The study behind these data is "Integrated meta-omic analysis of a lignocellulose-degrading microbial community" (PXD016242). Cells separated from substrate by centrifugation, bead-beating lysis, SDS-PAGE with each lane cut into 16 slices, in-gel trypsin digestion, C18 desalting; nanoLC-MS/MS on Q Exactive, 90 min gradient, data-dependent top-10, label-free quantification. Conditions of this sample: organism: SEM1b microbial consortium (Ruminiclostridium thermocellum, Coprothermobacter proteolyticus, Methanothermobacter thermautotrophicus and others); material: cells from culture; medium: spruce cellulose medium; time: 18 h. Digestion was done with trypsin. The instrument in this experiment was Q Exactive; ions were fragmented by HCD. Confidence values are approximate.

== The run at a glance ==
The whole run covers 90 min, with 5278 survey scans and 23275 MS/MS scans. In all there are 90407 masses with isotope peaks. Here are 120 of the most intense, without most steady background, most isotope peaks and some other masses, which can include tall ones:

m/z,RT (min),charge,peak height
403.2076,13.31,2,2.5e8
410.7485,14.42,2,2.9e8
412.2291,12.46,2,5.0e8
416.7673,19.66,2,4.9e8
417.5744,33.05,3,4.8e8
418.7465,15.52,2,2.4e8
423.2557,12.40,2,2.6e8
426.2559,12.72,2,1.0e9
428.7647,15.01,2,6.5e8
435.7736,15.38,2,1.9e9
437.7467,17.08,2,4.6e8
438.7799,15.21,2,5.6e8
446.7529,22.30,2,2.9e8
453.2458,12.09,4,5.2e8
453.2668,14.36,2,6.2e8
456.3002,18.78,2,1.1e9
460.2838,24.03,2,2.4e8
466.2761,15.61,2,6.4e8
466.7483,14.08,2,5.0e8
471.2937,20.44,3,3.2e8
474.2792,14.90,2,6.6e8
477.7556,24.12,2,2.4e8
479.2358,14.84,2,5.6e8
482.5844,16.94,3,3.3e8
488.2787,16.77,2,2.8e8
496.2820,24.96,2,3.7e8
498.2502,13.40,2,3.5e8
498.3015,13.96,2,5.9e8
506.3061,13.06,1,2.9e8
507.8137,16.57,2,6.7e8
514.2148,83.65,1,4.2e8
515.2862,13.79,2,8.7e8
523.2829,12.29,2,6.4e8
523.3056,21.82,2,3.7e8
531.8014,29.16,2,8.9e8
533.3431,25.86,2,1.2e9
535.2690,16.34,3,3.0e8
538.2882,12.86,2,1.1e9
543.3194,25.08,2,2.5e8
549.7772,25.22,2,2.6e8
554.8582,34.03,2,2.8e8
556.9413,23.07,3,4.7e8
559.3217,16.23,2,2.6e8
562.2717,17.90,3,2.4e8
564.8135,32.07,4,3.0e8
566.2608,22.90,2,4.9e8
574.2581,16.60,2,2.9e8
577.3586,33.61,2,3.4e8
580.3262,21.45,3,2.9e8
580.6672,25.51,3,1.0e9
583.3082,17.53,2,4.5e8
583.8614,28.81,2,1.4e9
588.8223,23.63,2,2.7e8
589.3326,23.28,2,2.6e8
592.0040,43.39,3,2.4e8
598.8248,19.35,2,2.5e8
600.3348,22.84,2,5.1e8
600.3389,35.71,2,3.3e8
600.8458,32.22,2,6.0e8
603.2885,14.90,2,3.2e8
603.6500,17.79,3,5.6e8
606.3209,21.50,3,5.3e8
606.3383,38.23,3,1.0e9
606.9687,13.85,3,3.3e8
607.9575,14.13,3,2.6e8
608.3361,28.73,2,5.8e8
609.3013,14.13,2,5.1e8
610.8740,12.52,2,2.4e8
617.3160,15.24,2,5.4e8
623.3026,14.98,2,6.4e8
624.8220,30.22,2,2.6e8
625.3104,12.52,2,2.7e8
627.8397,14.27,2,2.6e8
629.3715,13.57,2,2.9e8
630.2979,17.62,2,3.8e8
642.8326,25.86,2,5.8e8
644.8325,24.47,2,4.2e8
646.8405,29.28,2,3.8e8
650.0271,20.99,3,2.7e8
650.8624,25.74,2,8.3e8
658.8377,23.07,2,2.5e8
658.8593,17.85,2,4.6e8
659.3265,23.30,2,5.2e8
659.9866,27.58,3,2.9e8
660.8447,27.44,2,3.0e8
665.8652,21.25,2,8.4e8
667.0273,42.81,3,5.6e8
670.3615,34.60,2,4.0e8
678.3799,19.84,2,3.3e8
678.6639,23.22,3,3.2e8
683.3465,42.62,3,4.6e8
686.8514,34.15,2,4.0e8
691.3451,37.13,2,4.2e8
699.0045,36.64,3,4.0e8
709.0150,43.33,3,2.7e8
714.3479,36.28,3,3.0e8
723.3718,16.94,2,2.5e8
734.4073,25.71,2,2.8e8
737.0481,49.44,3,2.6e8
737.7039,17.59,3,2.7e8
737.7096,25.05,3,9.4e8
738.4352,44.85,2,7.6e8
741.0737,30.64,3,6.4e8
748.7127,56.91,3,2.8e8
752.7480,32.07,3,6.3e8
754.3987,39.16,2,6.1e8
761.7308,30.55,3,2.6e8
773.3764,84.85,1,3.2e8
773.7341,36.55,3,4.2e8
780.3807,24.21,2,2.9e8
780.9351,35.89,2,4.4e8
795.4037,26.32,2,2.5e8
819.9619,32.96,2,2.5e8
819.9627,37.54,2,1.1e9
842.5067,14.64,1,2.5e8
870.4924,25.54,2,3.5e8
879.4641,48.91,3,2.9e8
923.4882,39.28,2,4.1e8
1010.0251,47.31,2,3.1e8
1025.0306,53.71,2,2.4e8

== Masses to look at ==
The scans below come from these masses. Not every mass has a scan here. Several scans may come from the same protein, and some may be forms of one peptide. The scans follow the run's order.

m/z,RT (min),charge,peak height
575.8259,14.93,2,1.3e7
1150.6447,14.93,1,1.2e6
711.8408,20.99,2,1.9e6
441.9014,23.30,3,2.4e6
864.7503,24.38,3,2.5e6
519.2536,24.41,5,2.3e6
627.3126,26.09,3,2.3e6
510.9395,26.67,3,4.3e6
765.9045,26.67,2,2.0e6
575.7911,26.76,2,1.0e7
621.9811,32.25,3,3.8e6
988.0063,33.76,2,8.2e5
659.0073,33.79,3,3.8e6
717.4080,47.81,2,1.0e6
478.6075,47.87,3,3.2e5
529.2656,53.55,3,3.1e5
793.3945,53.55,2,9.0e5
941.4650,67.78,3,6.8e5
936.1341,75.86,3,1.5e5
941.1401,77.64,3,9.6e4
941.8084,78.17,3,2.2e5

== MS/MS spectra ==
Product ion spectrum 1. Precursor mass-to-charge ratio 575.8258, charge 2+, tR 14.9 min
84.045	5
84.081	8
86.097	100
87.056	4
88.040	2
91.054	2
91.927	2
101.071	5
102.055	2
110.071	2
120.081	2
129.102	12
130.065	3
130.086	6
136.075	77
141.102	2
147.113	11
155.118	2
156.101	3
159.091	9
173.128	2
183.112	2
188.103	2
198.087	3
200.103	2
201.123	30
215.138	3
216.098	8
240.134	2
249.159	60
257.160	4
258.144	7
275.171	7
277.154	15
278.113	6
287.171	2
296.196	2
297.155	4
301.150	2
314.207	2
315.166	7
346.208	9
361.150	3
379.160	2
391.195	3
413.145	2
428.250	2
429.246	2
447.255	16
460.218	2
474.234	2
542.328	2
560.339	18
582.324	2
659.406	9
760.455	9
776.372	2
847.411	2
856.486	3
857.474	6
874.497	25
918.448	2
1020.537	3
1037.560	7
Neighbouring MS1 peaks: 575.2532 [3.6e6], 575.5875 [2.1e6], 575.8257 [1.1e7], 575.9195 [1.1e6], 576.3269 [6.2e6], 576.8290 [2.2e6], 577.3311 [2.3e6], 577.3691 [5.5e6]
Peptide: IYNTVLTAQK
Confidence in the match: very strong
Close rivals: nothing close
Source protein: Peptidase M24 (Cthe_0848, A3DDQ4, Acetivibrio thermocellus)
Interpreted peaks: 86.097 (Imm-L/I) | 136.075 (Imm-Y) | 249.159 (a2) | 201.123 (int. TV) | 874.497 (y8) | 560.339 (y5) | 447.255 (y4) | 277.154 (b2) | 129.102 (y1-H2O) | 147.113 (y1) | 346.208 (y3) | 659.406 (y6) | 760.455 (y7) | 84.081 (Imm-K-NH3) | 216.098 (int. NT) | 258.144 (y2-NH3) | 1037.560 (y9) | 275.171 (y2) | 315.166 (int. NTV) | 278.113 (int. YN) | 130.086 (y1-NH3) | 857.474 (y8-NH3) | 101.071 (Imm-Q) | 84.045 (Imm-Q-NH3) | 257.160 (y2-H2O) | 87.056 (Imm-N) | 297.155 (int. NTV-H2O) | 856.486 (y8-H2O) | 215.138 (int. LT) | 198.087 (int. NT-H2O) | 361.150 (int. YNT-H2O) | 391.195 (b3) | 1020.537 (y9-NH3) | 379.160 (int. YNT) | 188.103 (int. NT-CO) | 183.112 (int. TV-H2O) | 200.103 (int. AQ) | 428.250 (int. NTVL) | 173.128 (int. TV-CO) | 314.207 (int. TVL) | 474.234 (b4-H2O) | 542.328 (y5-H2O) | 296.196 (int. TVL-H2O) | 301.150 (int. TAQ) | 429.246 (y4-H2O)

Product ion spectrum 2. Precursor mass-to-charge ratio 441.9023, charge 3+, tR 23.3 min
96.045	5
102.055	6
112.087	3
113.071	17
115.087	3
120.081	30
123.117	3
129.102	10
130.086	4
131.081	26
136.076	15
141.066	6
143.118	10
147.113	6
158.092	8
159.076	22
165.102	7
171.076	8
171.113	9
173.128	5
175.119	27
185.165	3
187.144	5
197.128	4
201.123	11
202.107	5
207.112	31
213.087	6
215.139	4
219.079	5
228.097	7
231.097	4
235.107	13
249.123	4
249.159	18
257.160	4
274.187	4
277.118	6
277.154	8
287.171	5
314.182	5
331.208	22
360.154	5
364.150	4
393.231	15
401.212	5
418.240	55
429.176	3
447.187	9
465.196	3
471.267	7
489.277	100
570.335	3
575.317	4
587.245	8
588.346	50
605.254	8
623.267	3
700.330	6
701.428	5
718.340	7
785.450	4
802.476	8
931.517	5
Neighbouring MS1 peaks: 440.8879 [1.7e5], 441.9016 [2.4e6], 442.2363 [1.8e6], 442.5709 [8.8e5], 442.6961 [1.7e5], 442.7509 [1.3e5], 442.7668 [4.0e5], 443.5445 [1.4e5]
Peptide: GTSFETIVASGVR
Confidence in the match: very strong
Close rivals: nothing close
Source protein: Peptidase M24 (Cthe_0848, A3DDQ4, Acetivibrio thermocellus)
Interpreted peaks: 489.277 (y5) | 418.240 (y4) | 588.346 (y6) | 207.112 (int. SF-CO) | 120.081 (Imm-F) | 175.119 (y1) | 131.081 (a2) | 159.076 (b2) | 331.208 (y3) | 393.231 (y8-NH3++) | 235.107 (int. SF) | 143.118 (int. VA-CO) | 171.113 (int. VA) | 802.476 (y8) | 158.092 (y1-NH3) | 605.254 (b6-H2O) | 471.267 (y5-H2O) | 718.340 (b7-H2O) | 228.097 (b3-H2O) | 213.087 (int. ET-H2O) | 102.055 (Imm-E) | 277.118 (int. FE) | 141.066 (b2-H2O) | 187.144 (int. TI-CO) | 701.428 (y7) | 314.182 (y3-NH3) | 401.212 (y4-NH3) | 931.517 (y9) | 364.150 (int. SFE) | 257.160 (y2-NH3) | 231.097 (int. ET) | 249.123 (int. FE-CO) | 197.128 (int. TI-H2O) | 274.187 (y2) | 215.139 (int. TI) | 785.450 (y8-NH3) | 465.196 (int. TSFE) | 623.267 (b6) | 112.087 (Imm-R-NH3) | 570.335 (y6-H2O)

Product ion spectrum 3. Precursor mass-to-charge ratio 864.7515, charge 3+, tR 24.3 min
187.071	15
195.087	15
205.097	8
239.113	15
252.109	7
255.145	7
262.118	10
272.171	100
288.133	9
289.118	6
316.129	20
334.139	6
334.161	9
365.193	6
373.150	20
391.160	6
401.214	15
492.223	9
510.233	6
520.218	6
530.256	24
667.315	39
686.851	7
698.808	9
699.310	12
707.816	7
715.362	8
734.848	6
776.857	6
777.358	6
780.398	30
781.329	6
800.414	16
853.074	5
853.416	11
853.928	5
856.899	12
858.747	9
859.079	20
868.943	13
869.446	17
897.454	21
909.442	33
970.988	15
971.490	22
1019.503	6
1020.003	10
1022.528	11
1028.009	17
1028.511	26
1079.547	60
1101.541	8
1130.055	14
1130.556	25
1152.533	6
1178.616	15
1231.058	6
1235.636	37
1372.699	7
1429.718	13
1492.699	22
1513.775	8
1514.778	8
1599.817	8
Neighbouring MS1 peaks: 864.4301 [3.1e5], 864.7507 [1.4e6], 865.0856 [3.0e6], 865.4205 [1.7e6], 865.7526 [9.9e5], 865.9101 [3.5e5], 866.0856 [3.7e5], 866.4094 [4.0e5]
Peptide: EGFGFNFGHGLGHGVGIEIHEEPR
Confidence in the match: very strong
Close rivals: nothing close
Source protein: Peptidase M24 (Cthe_0848, A3DDQ4, Acetivibrio thermocellus)
Interpreted peaks: 272.171 (y2) | 1079.547 (y9) | 667.315 (y5) | 1235.636 (y11) | 909.442 (y7) | 780.398 (y6) | 1028.511 (y19++ isotope) | 1130.556 (y21++ isotope) | 530.256 (y4) | 971.490 (y18++ isotope) | 897.454 (y17++) | 859.079 (p-NH3+++) | 373.150 (b4-H2O) | 316.129 (b3-H2O) | 1028.009 (y19++) | 869.446 (y16++ isotope) | 800.414 (y15++) | 187.071 (b2) | 970.988 (y18++) | 1178.616 (y10) | 195.087 (int. GH) | 401.214 (y3) | 1130.055 (y21++) | 1429.718 (y13) | 868.943 (y16++) | 699.310 (b14-NH3++) | 1022.528 (y8) | 1020.003 (y19-NH3++ isotope) | 262.118 (int. FN) | 698.808 (b14-H2O++) | 858.747 (p-H2O+++) | 334.161 (y5++) | 1101.541 (y20++) | 205.097 (int. GF) | 1599.817 (y15) | 715.362 (y13++) | 707.816 (b14++) | 686.851 (y12++) | 255.145 (y2-NH3) | 1372.699 (y12) | 252.109 (int. GHG) | 520.218 (b5-H2O) | 365.193 (int. GHGL) | 1019.503 (y19-NH3++) | 334.139 (b3) | 777.358 (b16-H2O++ isotope) | 781.329 (b7-H2O) | 776.857 (b16-H2O++) | 391.160 (b4) | 1152.533 (b22-NH3++)

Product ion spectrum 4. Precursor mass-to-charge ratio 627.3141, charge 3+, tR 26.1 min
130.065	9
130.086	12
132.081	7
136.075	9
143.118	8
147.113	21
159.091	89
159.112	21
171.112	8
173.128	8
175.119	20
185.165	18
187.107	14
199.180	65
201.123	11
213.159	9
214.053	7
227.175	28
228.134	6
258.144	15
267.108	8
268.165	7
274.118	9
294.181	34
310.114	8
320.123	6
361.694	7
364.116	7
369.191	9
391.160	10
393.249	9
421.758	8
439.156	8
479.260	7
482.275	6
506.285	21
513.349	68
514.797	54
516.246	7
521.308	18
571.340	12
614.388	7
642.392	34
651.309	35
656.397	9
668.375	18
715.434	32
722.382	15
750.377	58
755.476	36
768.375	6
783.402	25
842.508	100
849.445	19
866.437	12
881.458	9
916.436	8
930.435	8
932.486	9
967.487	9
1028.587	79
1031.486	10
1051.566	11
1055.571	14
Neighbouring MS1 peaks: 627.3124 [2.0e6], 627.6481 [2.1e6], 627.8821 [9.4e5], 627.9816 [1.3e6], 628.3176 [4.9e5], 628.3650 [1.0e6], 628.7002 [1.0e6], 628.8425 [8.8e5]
Peptide: VIEHGDVVTM[Oxidation]DFGAVFK
Confidence in the match: very strong
Close rivals: nothing close
Source protein: Peptidase M24 (Cthe_0848, A3DDQ4, Acetivibrio thermocellus)
Interpreted peaks: 750.377 (b7) | 651.309 (b6) | 294.181 (y2) | 783.402 (y7) | 147.113 (y1) | 849.445 (b8) | 668.375 (y6) | 521.308 (y5) | 185.165 (a2) | 722.382 (a7) | 130.086 (y1-NH3) | 866.437 (y8-CH4SO) | 1031.486 (y9) | 391.160 (int. DFGA) | 393.249 (y3) | 932.486 (b9-H2O) | 967.487 (y9-CH4SO) | 213.159 (b2) | 930.435 (y8) | 310.114 (int. HGD) | 439.156 (int. EHGD) | 364.116 (int. TM[Oxidation]D) | 516.246 (y9++) | 479.260 (b4) | 228.134 (int. GAV) | 320.123 (int. DFG)

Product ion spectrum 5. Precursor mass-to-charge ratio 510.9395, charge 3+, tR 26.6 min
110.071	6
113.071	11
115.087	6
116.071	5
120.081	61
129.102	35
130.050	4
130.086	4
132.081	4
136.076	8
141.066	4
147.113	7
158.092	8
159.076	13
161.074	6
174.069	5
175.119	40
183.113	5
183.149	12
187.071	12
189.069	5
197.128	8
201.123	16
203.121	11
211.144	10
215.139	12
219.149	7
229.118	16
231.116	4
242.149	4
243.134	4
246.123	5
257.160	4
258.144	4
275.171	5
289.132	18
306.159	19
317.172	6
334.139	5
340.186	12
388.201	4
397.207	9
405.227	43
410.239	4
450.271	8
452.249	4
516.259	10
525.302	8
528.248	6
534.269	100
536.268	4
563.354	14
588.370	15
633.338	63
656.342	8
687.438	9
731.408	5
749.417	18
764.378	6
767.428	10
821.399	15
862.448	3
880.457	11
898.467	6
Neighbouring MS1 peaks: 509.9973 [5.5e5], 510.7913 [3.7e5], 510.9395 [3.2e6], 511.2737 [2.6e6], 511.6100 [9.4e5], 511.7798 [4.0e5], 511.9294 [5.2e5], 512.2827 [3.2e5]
Peptide: ELKPLEGMVEVMR
Confidence in the match: very strong
Close rivals: nothing close
Source protein: Peptidase M24 (Cthe_0848, A3DDQ4, Acetivibrio thermocellus)
Interpreted peaks: 534.269 (y4) | 633.338 (y5) | 405.227 (y3) | 175.119 (y1) | 306.159 (y2) | 289.132 (y2-NH3) | 749.417 (b7-H2O) | 201.123 (int. VE-CO) | 229.118 (int. VE) | 821.399 (y7) | 563.354 (b5-H2O) | 159.076 (int. EG-CO) | 183.149 (int. PL-CO) | 187.071 (int. EG) | 340.186 (int. PLE) | 215.139 (a2) | 203.121 (int. MV-CO) | 880.457 (b8-H2O) | 516.259 (y4-H2O) | 767.428 (b7) | 211.144 (int. PL) | 397.207 (int. PLEG) | 450.271 (b4-H2O) | 158.092 (y1-NH3) | 898.467 (b8) | 161.074 (int. GM-CO) | 764.378 (y6) | 528.248 (int. PLEGM) | 317.172 (y5++) | 189.069 (int. GM) | 243.134 (b2) | 388.201 (y3-NH3) | 231.116 (int. MV)

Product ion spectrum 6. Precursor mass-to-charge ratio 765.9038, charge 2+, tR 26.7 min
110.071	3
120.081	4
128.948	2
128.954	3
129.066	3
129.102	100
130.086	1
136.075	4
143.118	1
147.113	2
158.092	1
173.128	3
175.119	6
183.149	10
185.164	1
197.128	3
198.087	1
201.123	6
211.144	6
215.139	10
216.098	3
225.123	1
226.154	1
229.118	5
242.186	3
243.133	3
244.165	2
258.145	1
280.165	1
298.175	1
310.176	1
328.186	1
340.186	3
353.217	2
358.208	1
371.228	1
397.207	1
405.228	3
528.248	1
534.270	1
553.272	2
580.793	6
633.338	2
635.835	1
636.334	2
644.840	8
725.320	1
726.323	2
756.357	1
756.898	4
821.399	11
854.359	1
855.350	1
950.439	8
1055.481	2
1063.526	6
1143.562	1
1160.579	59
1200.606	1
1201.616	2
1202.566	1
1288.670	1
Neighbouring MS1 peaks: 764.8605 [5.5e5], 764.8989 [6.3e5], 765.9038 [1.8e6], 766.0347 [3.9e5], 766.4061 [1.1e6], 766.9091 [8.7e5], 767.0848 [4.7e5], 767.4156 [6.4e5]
Same neutral mass as scan 5, in a different charge state and at about the same time. Recurring here: that scan's b2, y1, y3, y4, y5 and y7.
Peptide: ELKPLEGMVEVMR
Confidence in the match: very strong
Close rivals: nothing close
Source protein: Peptidase M24 (Cthe_0848, A3DDQ4, Acetivibrio thermocellus)
Interpreted peaks: 1160.579 (y10) | 821.399 (y7) | 215.139 (a2) | 183.149 (int. PL-CO) | 950.439 (y8) | 644.840 (y11++) | 175.119 (y1) | 201.123 (int. VE-CO) | 580.793 (y10++) | 211.144 (int. PL) | 1063.526 (y9) | 229.118 (int. VE) | 756.898 (p-H2O++) | 242.186 (int. LK) | 340.186 (int. PLE) | 405.228 (y3) | 243.133 (b2) | 633.338 (y5) | 353.217 (b3-H2O) | 636.334 (y11-H2O++ isotope) | 371.228 (b3) | 226.154 (int. KP) | 225.123 (b2-H2O) | 328.186 (int. VEV) | 635.835 (y11-H2O++) | 534.270 (y4) | 158.092 (y1-NH3) | 1288.670 (y11) | 528.248 (int. PLEGM) | 397.207 (int. PLEG) | 310.176 (int. VEV-H2O) | 1143.562 (y10-NH3)

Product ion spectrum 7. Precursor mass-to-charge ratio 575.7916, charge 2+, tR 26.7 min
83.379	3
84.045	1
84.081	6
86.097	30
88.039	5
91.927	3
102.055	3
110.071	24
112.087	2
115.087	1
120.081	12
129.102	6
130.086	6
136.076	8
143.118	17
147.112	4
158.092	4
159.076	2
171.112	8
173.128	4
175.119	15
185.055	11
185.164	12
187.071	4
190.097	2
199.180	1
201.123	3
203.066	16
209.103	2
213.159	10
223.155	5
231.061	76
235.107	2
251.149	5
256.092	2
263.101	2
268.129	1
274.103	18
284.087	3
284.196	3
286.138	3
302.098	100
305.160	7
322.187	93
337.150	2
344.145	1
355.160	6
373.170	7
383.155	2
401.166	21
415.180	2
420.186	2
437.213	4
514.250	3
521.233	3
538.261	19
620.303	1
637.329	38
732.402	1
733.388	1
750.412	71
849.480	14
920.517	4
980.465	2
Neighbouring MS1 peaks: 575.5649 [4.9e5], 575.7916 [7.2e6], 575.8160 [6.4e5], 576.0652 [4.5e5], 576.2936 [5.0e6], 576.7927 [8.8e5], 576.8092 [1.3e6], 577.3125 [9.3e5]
Peptide: DDAVLVTDFR
Confidence in the match: very strong
Close rivals: nothing close
Source protein: Peptidase M24 (Cthe_0848, A3DDQ4, Acetivibrio thermocellus)
Interpreted peaks: 302.098 (b3) | 322.187 (y2) | 231.061 (b2) | 750.412 (y6) | 637.329 (y5) | 86.097 (Imm-L/I) | 401.166 (b4) | 538.261 (y4) | 274.103 (a3) | 143.118 (int. AV-CO) | 203.066 (a2) | 175.119 (y1) | 849.480 (y7) | 120.081 (Imm-F) | 185.164 (int. VL-CO) | 213.159 (int. VL) | 171.112 (int. AV) | 305.160 (y2-NH3) | 373.170 (a4) | 88.039 (a1) | 920.517 (y8) | 437.213 (y3) | 158.092 (y1-NH3) | 187.071 (int. DA) | 173.128 (int. VT-CO) | 521.233 (y4-NH3) | 286.138 (int. DAV) | 284.087 (b3-H2O) | 201.123 (int. VT) | 514.250 (b5) | 284.196 (int. AVL) | 159.076 (int. DA-CO) | 420.186 (y3-NH3) | 383.155 (b4-H2O) | 263.101 (int. DF) | 235.107 (int. DF-CO) | 112.087 (Imm-R-NH3) | 732.402 (y6-H2O) | 620.303 (y5-NH3) | 733.388 (y6-NH3)

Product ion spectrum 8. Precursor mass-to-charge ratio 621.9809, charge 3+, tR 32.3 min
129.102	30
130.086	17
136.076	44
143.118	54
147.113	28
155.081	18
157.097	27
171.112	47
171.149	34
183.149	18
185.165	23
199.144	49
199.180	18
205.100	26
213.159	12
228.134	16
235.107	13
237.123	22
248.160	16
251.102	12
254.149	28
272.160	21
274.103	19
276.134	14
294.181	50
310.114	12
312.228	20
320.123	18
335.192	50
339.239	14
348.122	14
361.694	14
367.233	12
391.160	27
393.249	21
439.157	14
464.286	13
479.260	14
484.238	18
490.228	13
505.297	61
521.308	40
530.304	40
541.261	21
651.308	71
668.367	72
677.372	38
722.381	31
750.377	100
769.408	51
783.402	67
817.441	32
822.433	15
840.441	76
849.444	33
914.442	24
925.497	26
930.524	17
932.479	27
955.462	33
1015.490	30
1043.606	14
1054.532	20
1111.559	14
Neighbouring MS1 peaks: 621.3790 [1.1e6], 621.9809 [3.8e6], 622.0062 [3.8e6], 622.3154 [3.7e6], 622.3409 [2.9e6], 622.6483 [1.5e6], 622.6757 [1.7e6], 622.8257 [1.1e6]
Against scan 4, the neutral mass is about 16.00 Da lighter. Recurring here: scan 4's b6, b7, b8, y1, y2, y3, y5 and y7. Moved by the same mass: that scan's y8 to 914.442, y9 to 1015.490.
Peptide: VIEHGDVVTMDFGAVFK
Confidence in the match: very strong
Close rivals: nothing close
Source protein: Peptidase M24 (Cthe_0848, A3DDQ4, Acetivibrio thermocellus)
Interpreted peaks: 750.377 (b7) | 651.308 (b6) | 783.402 (y7) | 294.181 (y2) | 521.308 (y5) | 849.444 (b8) | 722.381 (a7) | 1015.490 (y9) | 129.102 (y1-H2O) | 147.113 (y1) | 391.160 (int. DFGA) | 932.479 (b9-H2O) | 914.442 (y8) | 185.165 (a2) | 393.249 (y3) | 320.123 (int. DFG) | 130.086 (y1-NH3) | 228.134 (int. GAV) | 479.260 (b4) | 276.134 (int. FGA) | 348.122 (int. TMD) | 439.157 (int. EHGD) | 464.286 (y4) | 213.159 (b2) | 310.114 (int. HGD)

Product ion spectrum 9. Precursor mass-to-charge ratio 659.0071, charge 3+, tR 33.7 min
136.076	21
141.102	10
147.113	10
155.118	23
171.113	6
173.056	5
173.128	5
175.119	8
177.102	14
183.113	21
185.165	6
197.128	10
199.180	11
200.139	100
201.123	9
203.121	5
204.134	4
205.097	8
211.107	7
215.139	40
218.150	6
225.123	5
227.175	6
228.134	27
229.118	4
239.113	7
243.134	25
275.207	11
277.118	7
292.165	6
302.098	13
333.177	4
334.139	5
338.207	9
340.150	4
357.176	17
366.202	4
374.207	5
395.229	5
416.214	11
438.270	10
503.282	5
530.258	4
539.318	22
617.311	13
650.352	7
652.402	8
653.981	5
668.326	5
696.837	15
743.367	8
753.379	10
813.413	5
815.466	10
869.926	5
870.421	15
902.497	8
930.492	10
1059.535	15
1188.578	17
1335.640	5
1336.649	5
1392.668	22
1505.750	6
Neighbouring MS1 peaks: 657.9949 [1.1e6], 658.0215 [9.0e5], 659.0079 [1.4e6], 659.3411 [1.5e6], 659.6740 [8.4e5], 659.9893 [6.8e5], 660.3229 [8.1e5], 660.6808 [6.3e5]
Peptide: NIEILGFEEDYITYKK
Confidence in the match: very strong
Close rivals: nothing close
Source protein: Peptidase M24 (Cthe_0848, A3DDQ4, Acetivibrio thermocellus)
Interpreted peaks: 200.139 (a2) | 215.139 (int. IT) | 228.134 (b2) | 243.134 (int. IE) | 1392.668 (y11) | 539.318 (y4) | 136.076 (Imm-Y) | 357.176 (b3) | 1188.578 (y9) | 696.837 (y11++) | 1059.535 (y8) | 177.102 (int. GF-CO) | 275.207 (y2) | 199.180 (int. IL-CO) | 815.466 (y6) | 930.492 (y7) | 753.379 (y12++) | 197.128 (int. IT-H2O) | 438.270 (y3) | 147.113 (y1) | 652.402 (y5) | 205.097 (int. GF) | 211.107 (b2-NH3) | 277.118 (int. FE) | 227.175 (int. IL) | 171.113 (int. LG) | 1505.750 (y12) | 292.165 (int. YK) | 225.123 (int. IE-H2O) | 1336.649 (y10 isotope) | 668.326 (y10++) | 1335.640 (y10) | 334.139 (int. GFE) | 340.150 (b3-NH3)

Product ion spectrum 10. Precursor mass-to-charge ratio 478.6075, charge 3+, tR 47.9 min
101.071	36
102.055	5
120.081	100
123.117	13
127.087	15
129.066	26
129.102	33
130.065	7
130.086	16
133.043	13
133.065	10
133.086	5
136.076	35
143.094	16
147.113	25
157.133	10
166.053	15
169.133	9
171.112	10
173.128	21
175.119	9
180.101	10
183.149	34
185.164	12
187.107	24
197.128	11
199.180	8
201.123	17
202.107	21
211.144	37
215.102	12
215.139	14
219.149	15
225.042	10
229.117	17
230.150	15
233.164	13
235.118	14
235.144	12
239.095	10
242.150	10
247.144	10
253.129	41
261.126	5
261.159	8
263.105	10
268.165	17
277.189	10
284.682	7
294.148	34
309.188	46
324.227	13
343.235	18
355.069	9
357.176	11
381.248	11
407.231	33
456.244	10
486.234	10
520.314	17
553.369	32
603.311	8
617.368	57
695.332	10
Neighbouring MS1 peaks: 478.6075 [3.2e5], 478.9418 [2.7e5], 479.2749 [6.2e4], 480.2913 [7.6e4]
Peptide: GALDVFLTPIIM[Oxidation]K
Confidence in the match: very strong
Close rivals: nothing close
Source protein: Pyridinium-3,5-bisthiocarboxylic acid mononucleotide nickel insertion protein (larC, F4LWV0, Tepidanaerobacter acetatoxydans)
Interpreted peaks: 120.081 (Imm-F) | 617.368 (y5) | 309.188 (y5++) | 101.071 (a2) | 294.148 (y2) | 407.231 (y3) | 129.102 (y1-H2O) | 553.369 (y5-CH4SO) | 129.066 (b2) | 147.113 (y1) | 343.235 (y3-CH4SO) | 520.314 (y4) | 130.086 (y1-NH3) | 230.150 (y2-CH4SO) | 324.227 (int. PII) | 357.176 (b4) | 456.244 (b5) | 277.189 (y5-CH4SO++) | 242.150 (b3) | 603.311 (b6)

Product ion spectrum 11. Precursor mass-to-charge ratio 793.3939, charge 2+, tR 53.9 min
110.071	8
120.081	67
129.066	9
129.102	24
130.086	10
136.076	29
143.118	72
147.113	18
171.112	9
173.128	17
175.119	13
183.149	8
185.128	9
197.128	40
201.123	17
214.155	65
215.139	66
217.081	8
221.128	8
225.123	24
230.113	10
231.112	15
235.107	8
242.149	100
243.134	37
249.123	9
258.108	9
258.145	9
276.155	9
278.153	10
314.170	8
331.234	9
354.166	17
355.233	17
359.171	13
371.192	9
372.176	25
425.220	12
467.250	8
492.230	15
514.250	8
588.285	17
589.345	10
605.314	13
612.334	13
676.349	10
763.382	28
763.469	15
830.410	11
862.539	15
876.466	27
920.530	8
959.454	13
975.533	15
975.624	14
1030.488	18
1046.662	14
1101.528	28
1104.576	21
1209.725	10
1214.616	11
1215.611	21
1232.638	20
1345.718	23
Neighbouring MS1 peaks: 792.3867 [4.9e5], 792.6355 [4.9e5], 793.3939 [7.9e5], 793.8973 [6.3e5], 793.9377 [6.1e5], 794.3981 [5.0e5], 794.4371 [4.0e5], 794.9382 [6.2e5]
Peptide: EIEIAAELEYFMK
Confidence in the match: very strong
Close rivals: nothing close
Source protein: Peptidase M24 (Cthe_0848, A3DDQ4, Acetivibrio thermocellus)
Interpreted peaks: 120.081 (Imm-F) | 215.139 (a2) | 243.134 (b2) | 136.076 (Imm-Y) | 1101.528 (y9) | 372.176 (b3) | 129.102 (y1-H2O) | 225.123 (b2-H2O) | 147.113 (y1) | 1030.488 (y8) | 588.285 (y4) | 354.166 (b3-H2O) | 959.454 (y7) | 425.220 (y3) | 1214.616 (y10) | 830.410 (y6) | 130.086 (y1-NH3) | 278.153 (y2) | 314.170 (int. EIA) | 467.250 (b4-H2O)

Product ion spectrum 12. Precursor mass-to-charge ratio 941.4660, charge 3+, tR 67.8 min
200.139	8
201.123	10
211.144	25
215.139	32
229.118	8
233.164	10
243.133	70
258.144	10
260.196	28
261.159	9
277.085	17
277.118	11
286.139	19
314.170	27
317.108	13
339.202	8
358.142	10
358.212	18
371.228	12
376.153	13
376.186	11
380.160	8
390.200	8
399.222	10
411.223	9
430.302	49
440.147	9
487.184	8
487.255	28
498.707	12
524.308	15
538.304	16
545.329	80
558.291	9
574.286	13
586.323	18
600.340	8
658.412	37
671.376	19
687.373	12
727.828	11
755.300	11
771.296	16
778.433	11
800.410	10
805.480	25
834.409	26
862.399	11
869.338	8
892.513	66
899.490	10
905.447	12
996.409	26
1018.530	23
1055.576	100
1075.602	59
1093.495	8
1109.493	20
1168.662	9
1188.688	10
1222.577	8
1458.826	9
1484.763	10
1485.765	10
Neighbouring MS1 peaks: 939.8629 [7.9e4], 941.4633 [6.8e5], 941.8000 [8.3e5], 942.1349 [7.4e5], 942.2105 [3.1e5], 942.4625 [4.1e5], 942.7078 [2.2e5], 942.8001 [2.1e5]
Peptide: LEAPLFEVM[Oxidation]EYSDNIYSFLN[Deamidated]GILK
Confidence in the match: very strong
Close rivals: nothing close
Source protein: Peptidase M24 (Cthe_0848, A3DDQ4, Acetivibrio thermocellus)
Interpreted peaks: 1055.576 (y9) | 545.329 (y5) | 243.133 (b2) | 892.513 (y8) | 430.302 (y4) | 658.412 (y6) | 215.139 (a2) | 487.255 (int. PLFE) | 260.196 (y2) | 314.170 (b3) | 805.480 (y7) | 211.144 (int. PL) | 671.376 (b6) | 286.139 (int. LN[Deamidated]G) | 586.323 (int. PLFEV) | 358.212 (int. PLF) | 277.085 (int. M[Oxidation]E) | 524.308 (b5) | 317.108 (int. SDN) | 376.153 (int. EVM[Oxidation]) | 277.118 (int. FE) | 376.186 (int. FEV) | 358.142 (int. EVM[Oxidation]-H2O) | 1485.765 (y13 isotope) | 233.164 (int. LF-CO) | 1484.763 (y13) | 201.123 (int. EV-CO) | 399.222 (int. LN[Deamidated]GI) | 899.490 (b8) | 440.147 (int. M[Oxidation]EY) | 411.223 (b4) | 261.159 (int. LF) | 1168.662 (y10) | 390.200 (int. LFE) | 229.118 (int. EV)

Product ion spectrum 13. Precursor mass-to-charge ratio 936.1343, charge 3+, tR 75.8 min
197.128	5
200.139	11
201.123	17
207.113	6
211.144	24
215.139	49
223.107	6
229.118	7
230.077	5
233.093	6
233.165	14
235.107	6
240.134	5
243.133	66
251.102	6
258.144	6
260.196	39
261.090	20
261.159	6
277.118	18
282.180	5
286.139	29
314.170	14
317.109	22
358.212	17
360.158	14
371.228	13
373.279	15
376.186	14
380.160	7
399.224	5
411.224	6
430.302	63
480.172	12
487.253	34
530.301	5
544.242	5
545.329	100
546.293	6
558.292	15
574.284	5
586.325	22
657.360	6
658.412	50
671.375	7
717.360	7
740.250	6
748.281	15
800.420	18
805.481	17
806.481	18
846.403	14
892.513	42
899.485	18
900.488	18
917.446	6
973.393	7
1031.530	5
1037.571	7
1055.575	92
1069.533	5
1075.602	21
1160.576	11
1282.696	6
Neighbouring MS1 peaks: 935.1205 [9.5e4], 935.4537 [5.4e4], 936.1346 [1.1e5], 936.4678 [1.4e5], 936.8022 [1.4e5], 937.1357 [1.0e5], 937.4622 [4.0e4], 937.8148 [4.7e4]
Relative to scan 12, this peptide measures about 16.00 Da lighter. Recurring here: that scan's b8, y2, y4, y5, y6, y7, y8 and y9.
Peptide: LEAPLFEVMEYSDNIYSFLN[Deamidated]GILK
Confidence in the match: very strong
Close rivals: nothing close
Source protein: Peptidase M24 (Cthe_0848, A3DDQ4, Acetivibrio thermocellus)
Interpreted peaks: 545.329 (y5) | 1055.575 (y9) | 243.133 (b2) | 430.302 (y4) | 658.412 (y6) | 215.139 (a2) | 892.513 (y8) | 260.196 (y2) | 487.253 (int. PLFE) | 286.139 (int. LN[Deamidated]G) | 211.144 (int. PL) | 586.325 (int. PLFEV) | 317.109 (int. SDN) | 261.090 (int. ME) | 277.118 (int. FE) | 900.488 (b8 isotope) | 899.485 (b8) | 800.420 (b7) | 201.123 (int. EV-CO) | 805.481 (y7) | 358.212 (int. PLF) | 373.279 (y3) | 314.170 (b3) | 376.186 (int. FEV) | 233.165 (int. LF-CO) | 360.158 (int. EVM) | 480.172 (int. YSDN) | 671.375 (b6) | 229.118 (int. EV) | 1037.571 (y9-H2O) | 717.360 (int. PLFEVM) | 233.093 (int. YS-H2O) | 223.107 (int. YS-CO) | 235.107 (int. SF) | 261.159 (int. LF) | 251.102 (int. YS) | 207.113 (int. SF-CO) | 1282.696 (y11) | 411.224 (b4) | 230.077 (int. DN) | 399.224 (int. LN[Deamidated]GI) | 282.180 (int. APL)

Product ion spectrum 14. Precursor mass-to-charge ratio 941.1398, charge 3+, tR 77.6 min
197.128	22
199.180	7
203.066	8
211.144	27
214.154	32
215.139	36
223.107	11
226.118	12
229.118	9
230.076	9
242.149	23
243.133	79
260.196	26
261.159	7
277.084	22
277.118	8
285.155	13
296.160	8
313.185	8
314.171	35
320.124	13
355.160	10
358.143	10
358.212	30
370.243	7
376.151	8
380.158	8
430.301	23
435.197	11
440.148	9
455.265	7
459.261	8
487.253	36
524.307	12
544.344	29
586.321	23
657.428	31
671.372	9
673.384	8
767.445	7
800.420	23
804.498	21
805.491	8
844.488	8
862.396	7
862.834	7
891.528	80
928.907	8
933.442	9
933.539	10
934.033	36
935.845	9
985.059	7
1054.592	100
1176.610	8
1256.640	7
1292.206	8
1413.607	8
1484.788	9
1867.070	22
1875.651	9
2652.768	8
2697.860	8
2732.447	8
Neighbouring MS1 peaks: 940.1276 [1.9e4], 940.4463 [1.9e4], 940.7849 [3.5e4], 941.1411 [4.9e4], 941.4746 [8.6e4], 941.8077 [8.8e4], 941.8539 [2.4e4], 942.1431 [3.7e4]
Compared with scan 12, the neutral mass is about 0.98 Da lighter. Recurring here: scan 12's b2, b3, b5, b6, y2 and y4. Shifted by that mass: that scan's y5 to 544.344, y6 to 657.428, y7 to 804.498, y8 to 891.528, y9 to 1054.592.
Peptide: LEAPLFEVM[Oxidation]EYSDNIYSFLNGILK
Confidence in the match: very strong
Close rivals: nothing close
Source protein: Peptidase M24 (Cthe_0848, A3DDQ4, Acetivibrio thermocellus)
Interpreted peaks: 1054.592 (y9) | 891.528 (y8) | 243.133 (b2) | 487.253 (int. PLFE) | 215.139 (a2) | 314.171 (b3) | 657.428 (y6) | 358.212 (int. PLF) | 544.344 (y5) | 211.144 (int. PL) | 260.196 (y2) | 430.301 (y4) | 586.321 (int. PLFEV) | 800.420 (b7) | 277.084 (int. M[Oxidation]E) | 804.498 (y7) | 285.155 (int. LNG) | 524.307 (b5) | 358.143 (int. EVM[Oxidation]-H2O) | 230.076 (int. DN) | 440.148 (int. M[Oxidation]EY) | 671.372 (b6) | 229.118 (int. EV) | 277.118 (int. FE) | 203.066 (int. SD) | 376.151 (int. EVM[Oxidation]) | 296.160 (b3-H2O) | 261.159 (int. LF)

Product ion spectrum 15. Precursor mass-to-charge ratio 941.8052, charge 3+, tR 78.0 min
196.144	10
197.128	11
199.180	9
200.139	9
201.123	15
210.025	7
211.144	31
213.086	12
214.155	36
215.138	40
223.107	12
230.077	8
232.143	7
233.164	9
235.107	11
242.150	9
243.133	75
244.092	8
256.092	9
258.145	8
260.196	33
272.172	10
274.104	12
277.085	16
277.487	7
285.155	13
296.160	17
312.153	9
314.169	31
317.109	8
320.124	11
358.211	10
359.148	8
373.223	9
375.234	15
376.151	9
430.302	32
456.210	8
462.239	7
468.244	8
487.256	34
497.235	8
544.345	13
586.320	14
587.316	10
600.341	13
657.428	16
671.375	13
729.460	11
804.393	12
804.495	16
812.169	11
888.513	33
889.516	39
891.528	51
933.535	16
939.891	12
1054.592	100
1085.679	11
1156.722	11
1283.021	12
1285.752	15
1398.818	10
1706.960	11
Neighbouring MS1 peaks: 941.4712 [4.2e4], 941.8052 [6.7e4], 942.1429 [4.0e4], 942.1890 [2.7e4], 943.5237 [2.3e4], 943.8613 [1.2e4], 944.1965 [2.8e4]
Peptide: LEAPLFEVM[Oxidation]EYSDNIYSFLNGILK isolated at M+2
Confidence in the match: moderate
Close rivals: LEAPLFEVM[Oxidation]EYSDN[Deamidated]IYSFLNGILK isolated at M+1, very weak
Source protein: Peptidase M24 (Cthe_0848, A3DDQ4, Acetivibrio thermocellus)
Interpreted peaks, taking the likeliest candidate: 1054.592 (y9) | 243.133 (b2) | 891.528 (y8) | 215.138 (a2) | 487.256 (int. PLFE) | 260.196 (y2) | 430.302 (y4) | 314.169 (b3) | 296.160 (b3-H2O) | 804.495 (y7) | 657.428 (y6) | 586.320 (int. PLFEV) | 285.155 (int. LNG) | 671.375 (b6) | 544.345 (y5) | 358.211 (int. PLF) | 376.151 (int. EVM[Oxidation]) | 317.109 (int. SDN)

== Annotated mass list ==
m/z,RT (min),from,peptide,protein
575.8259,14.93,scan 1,IYNTVLTAQK,Peptidase M24 (A3DDQ4)
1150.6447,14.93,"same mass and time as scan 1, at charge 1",IYNTVLTAQK,Peptidase M24 (A3DDQ4)
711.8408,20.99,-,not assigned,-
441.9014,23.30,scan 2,GTSFETIVASGVR,Peptidase M24 (A3DDQ4)
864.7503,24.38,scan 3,EGFGFNFGHGLGHGVGIEIHEEPR,Peptidase M24 (A3DDQ4)
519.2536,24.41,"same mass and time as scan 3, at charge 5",EGFGFNFGHGLGHGVGIEIHEEPR,Peptidase M24 (A3DDQ4)
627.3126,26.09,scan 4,VIEHGDVVTM[Oxidation]DFGAVFK,Peptidase M24 (A3DDQ4)
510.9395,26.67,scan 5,ELKPLEGMVEVMR,Peptidase M24 (A3DDQ4)
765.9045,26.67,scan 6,ELKPLEGMVEVMR,Peptidase M24 (A3DDQ4)
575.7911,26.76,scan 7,DDAVLVTDFR,Peptidase M24 (A3DDQ4)
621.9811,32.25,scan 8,VIEHGDVVTMDFGAVFK,Peptidase M24 (A3DDQ4)
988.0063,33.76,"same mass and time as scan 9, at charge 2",NIEILGFEEDYITYKK,Peptidase M24 (A3DDQ4)
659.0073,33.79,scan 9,NIEILGFEEDYITYKK,Peptidase M24 (A3DDQ4)
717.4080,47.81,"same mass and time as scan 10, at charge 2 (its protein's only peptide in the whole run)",GALDVFLTPIIM[Oxidation]K,larC (rests on one peptide)
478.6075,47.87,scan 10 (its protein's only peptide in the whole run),GALDVFLTPIIM[Oxidation]K,larC (rests on one peptide)
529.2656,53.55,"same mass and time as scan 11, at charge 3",EIEIAAELEYFMK,Peptidase M24 (A3DDQ4)
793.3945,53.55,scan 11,EIEIAAELEYFMK,Peptidase M24 (A3DDQ4)
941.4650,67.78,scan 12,LEAPLFEVM[Oxidation]EYSDNIYSFLN[Deamidated]GILK,Peptidase M24 (A3DDQ4)
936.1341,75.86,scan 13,LEAPLFEVMEYSDNIYSFLN[Deamidated]GILK,Peptidase M24 (A3DDQ4)
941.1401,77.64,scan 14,LEAPLFEVM[Oxidation]EYSDNIYSFLNGILK,Peptidase M24 (A3DDQ4)
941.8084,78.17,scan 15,LEAPLFEVM[Oxidation]EYSDNIYSFLNGILK isolated at M+2 (uncertain),Peptidase M24 (A3DDQ4)

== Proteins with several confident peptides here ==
- Scans 1, 2, 3, 4, 5, 6, 7, 8, 9, 11, 12, 13, 14 and 15: 9 peptides of Peptidase M24 (Cthe_0848, A3DDQ4, Acetivibrio thermocellus). These scans cover residues 50-59, 66-89, 92-107, 119-131, 166-178, 184-196, 208-224, 246-255 and 281-304 of its 359 residues.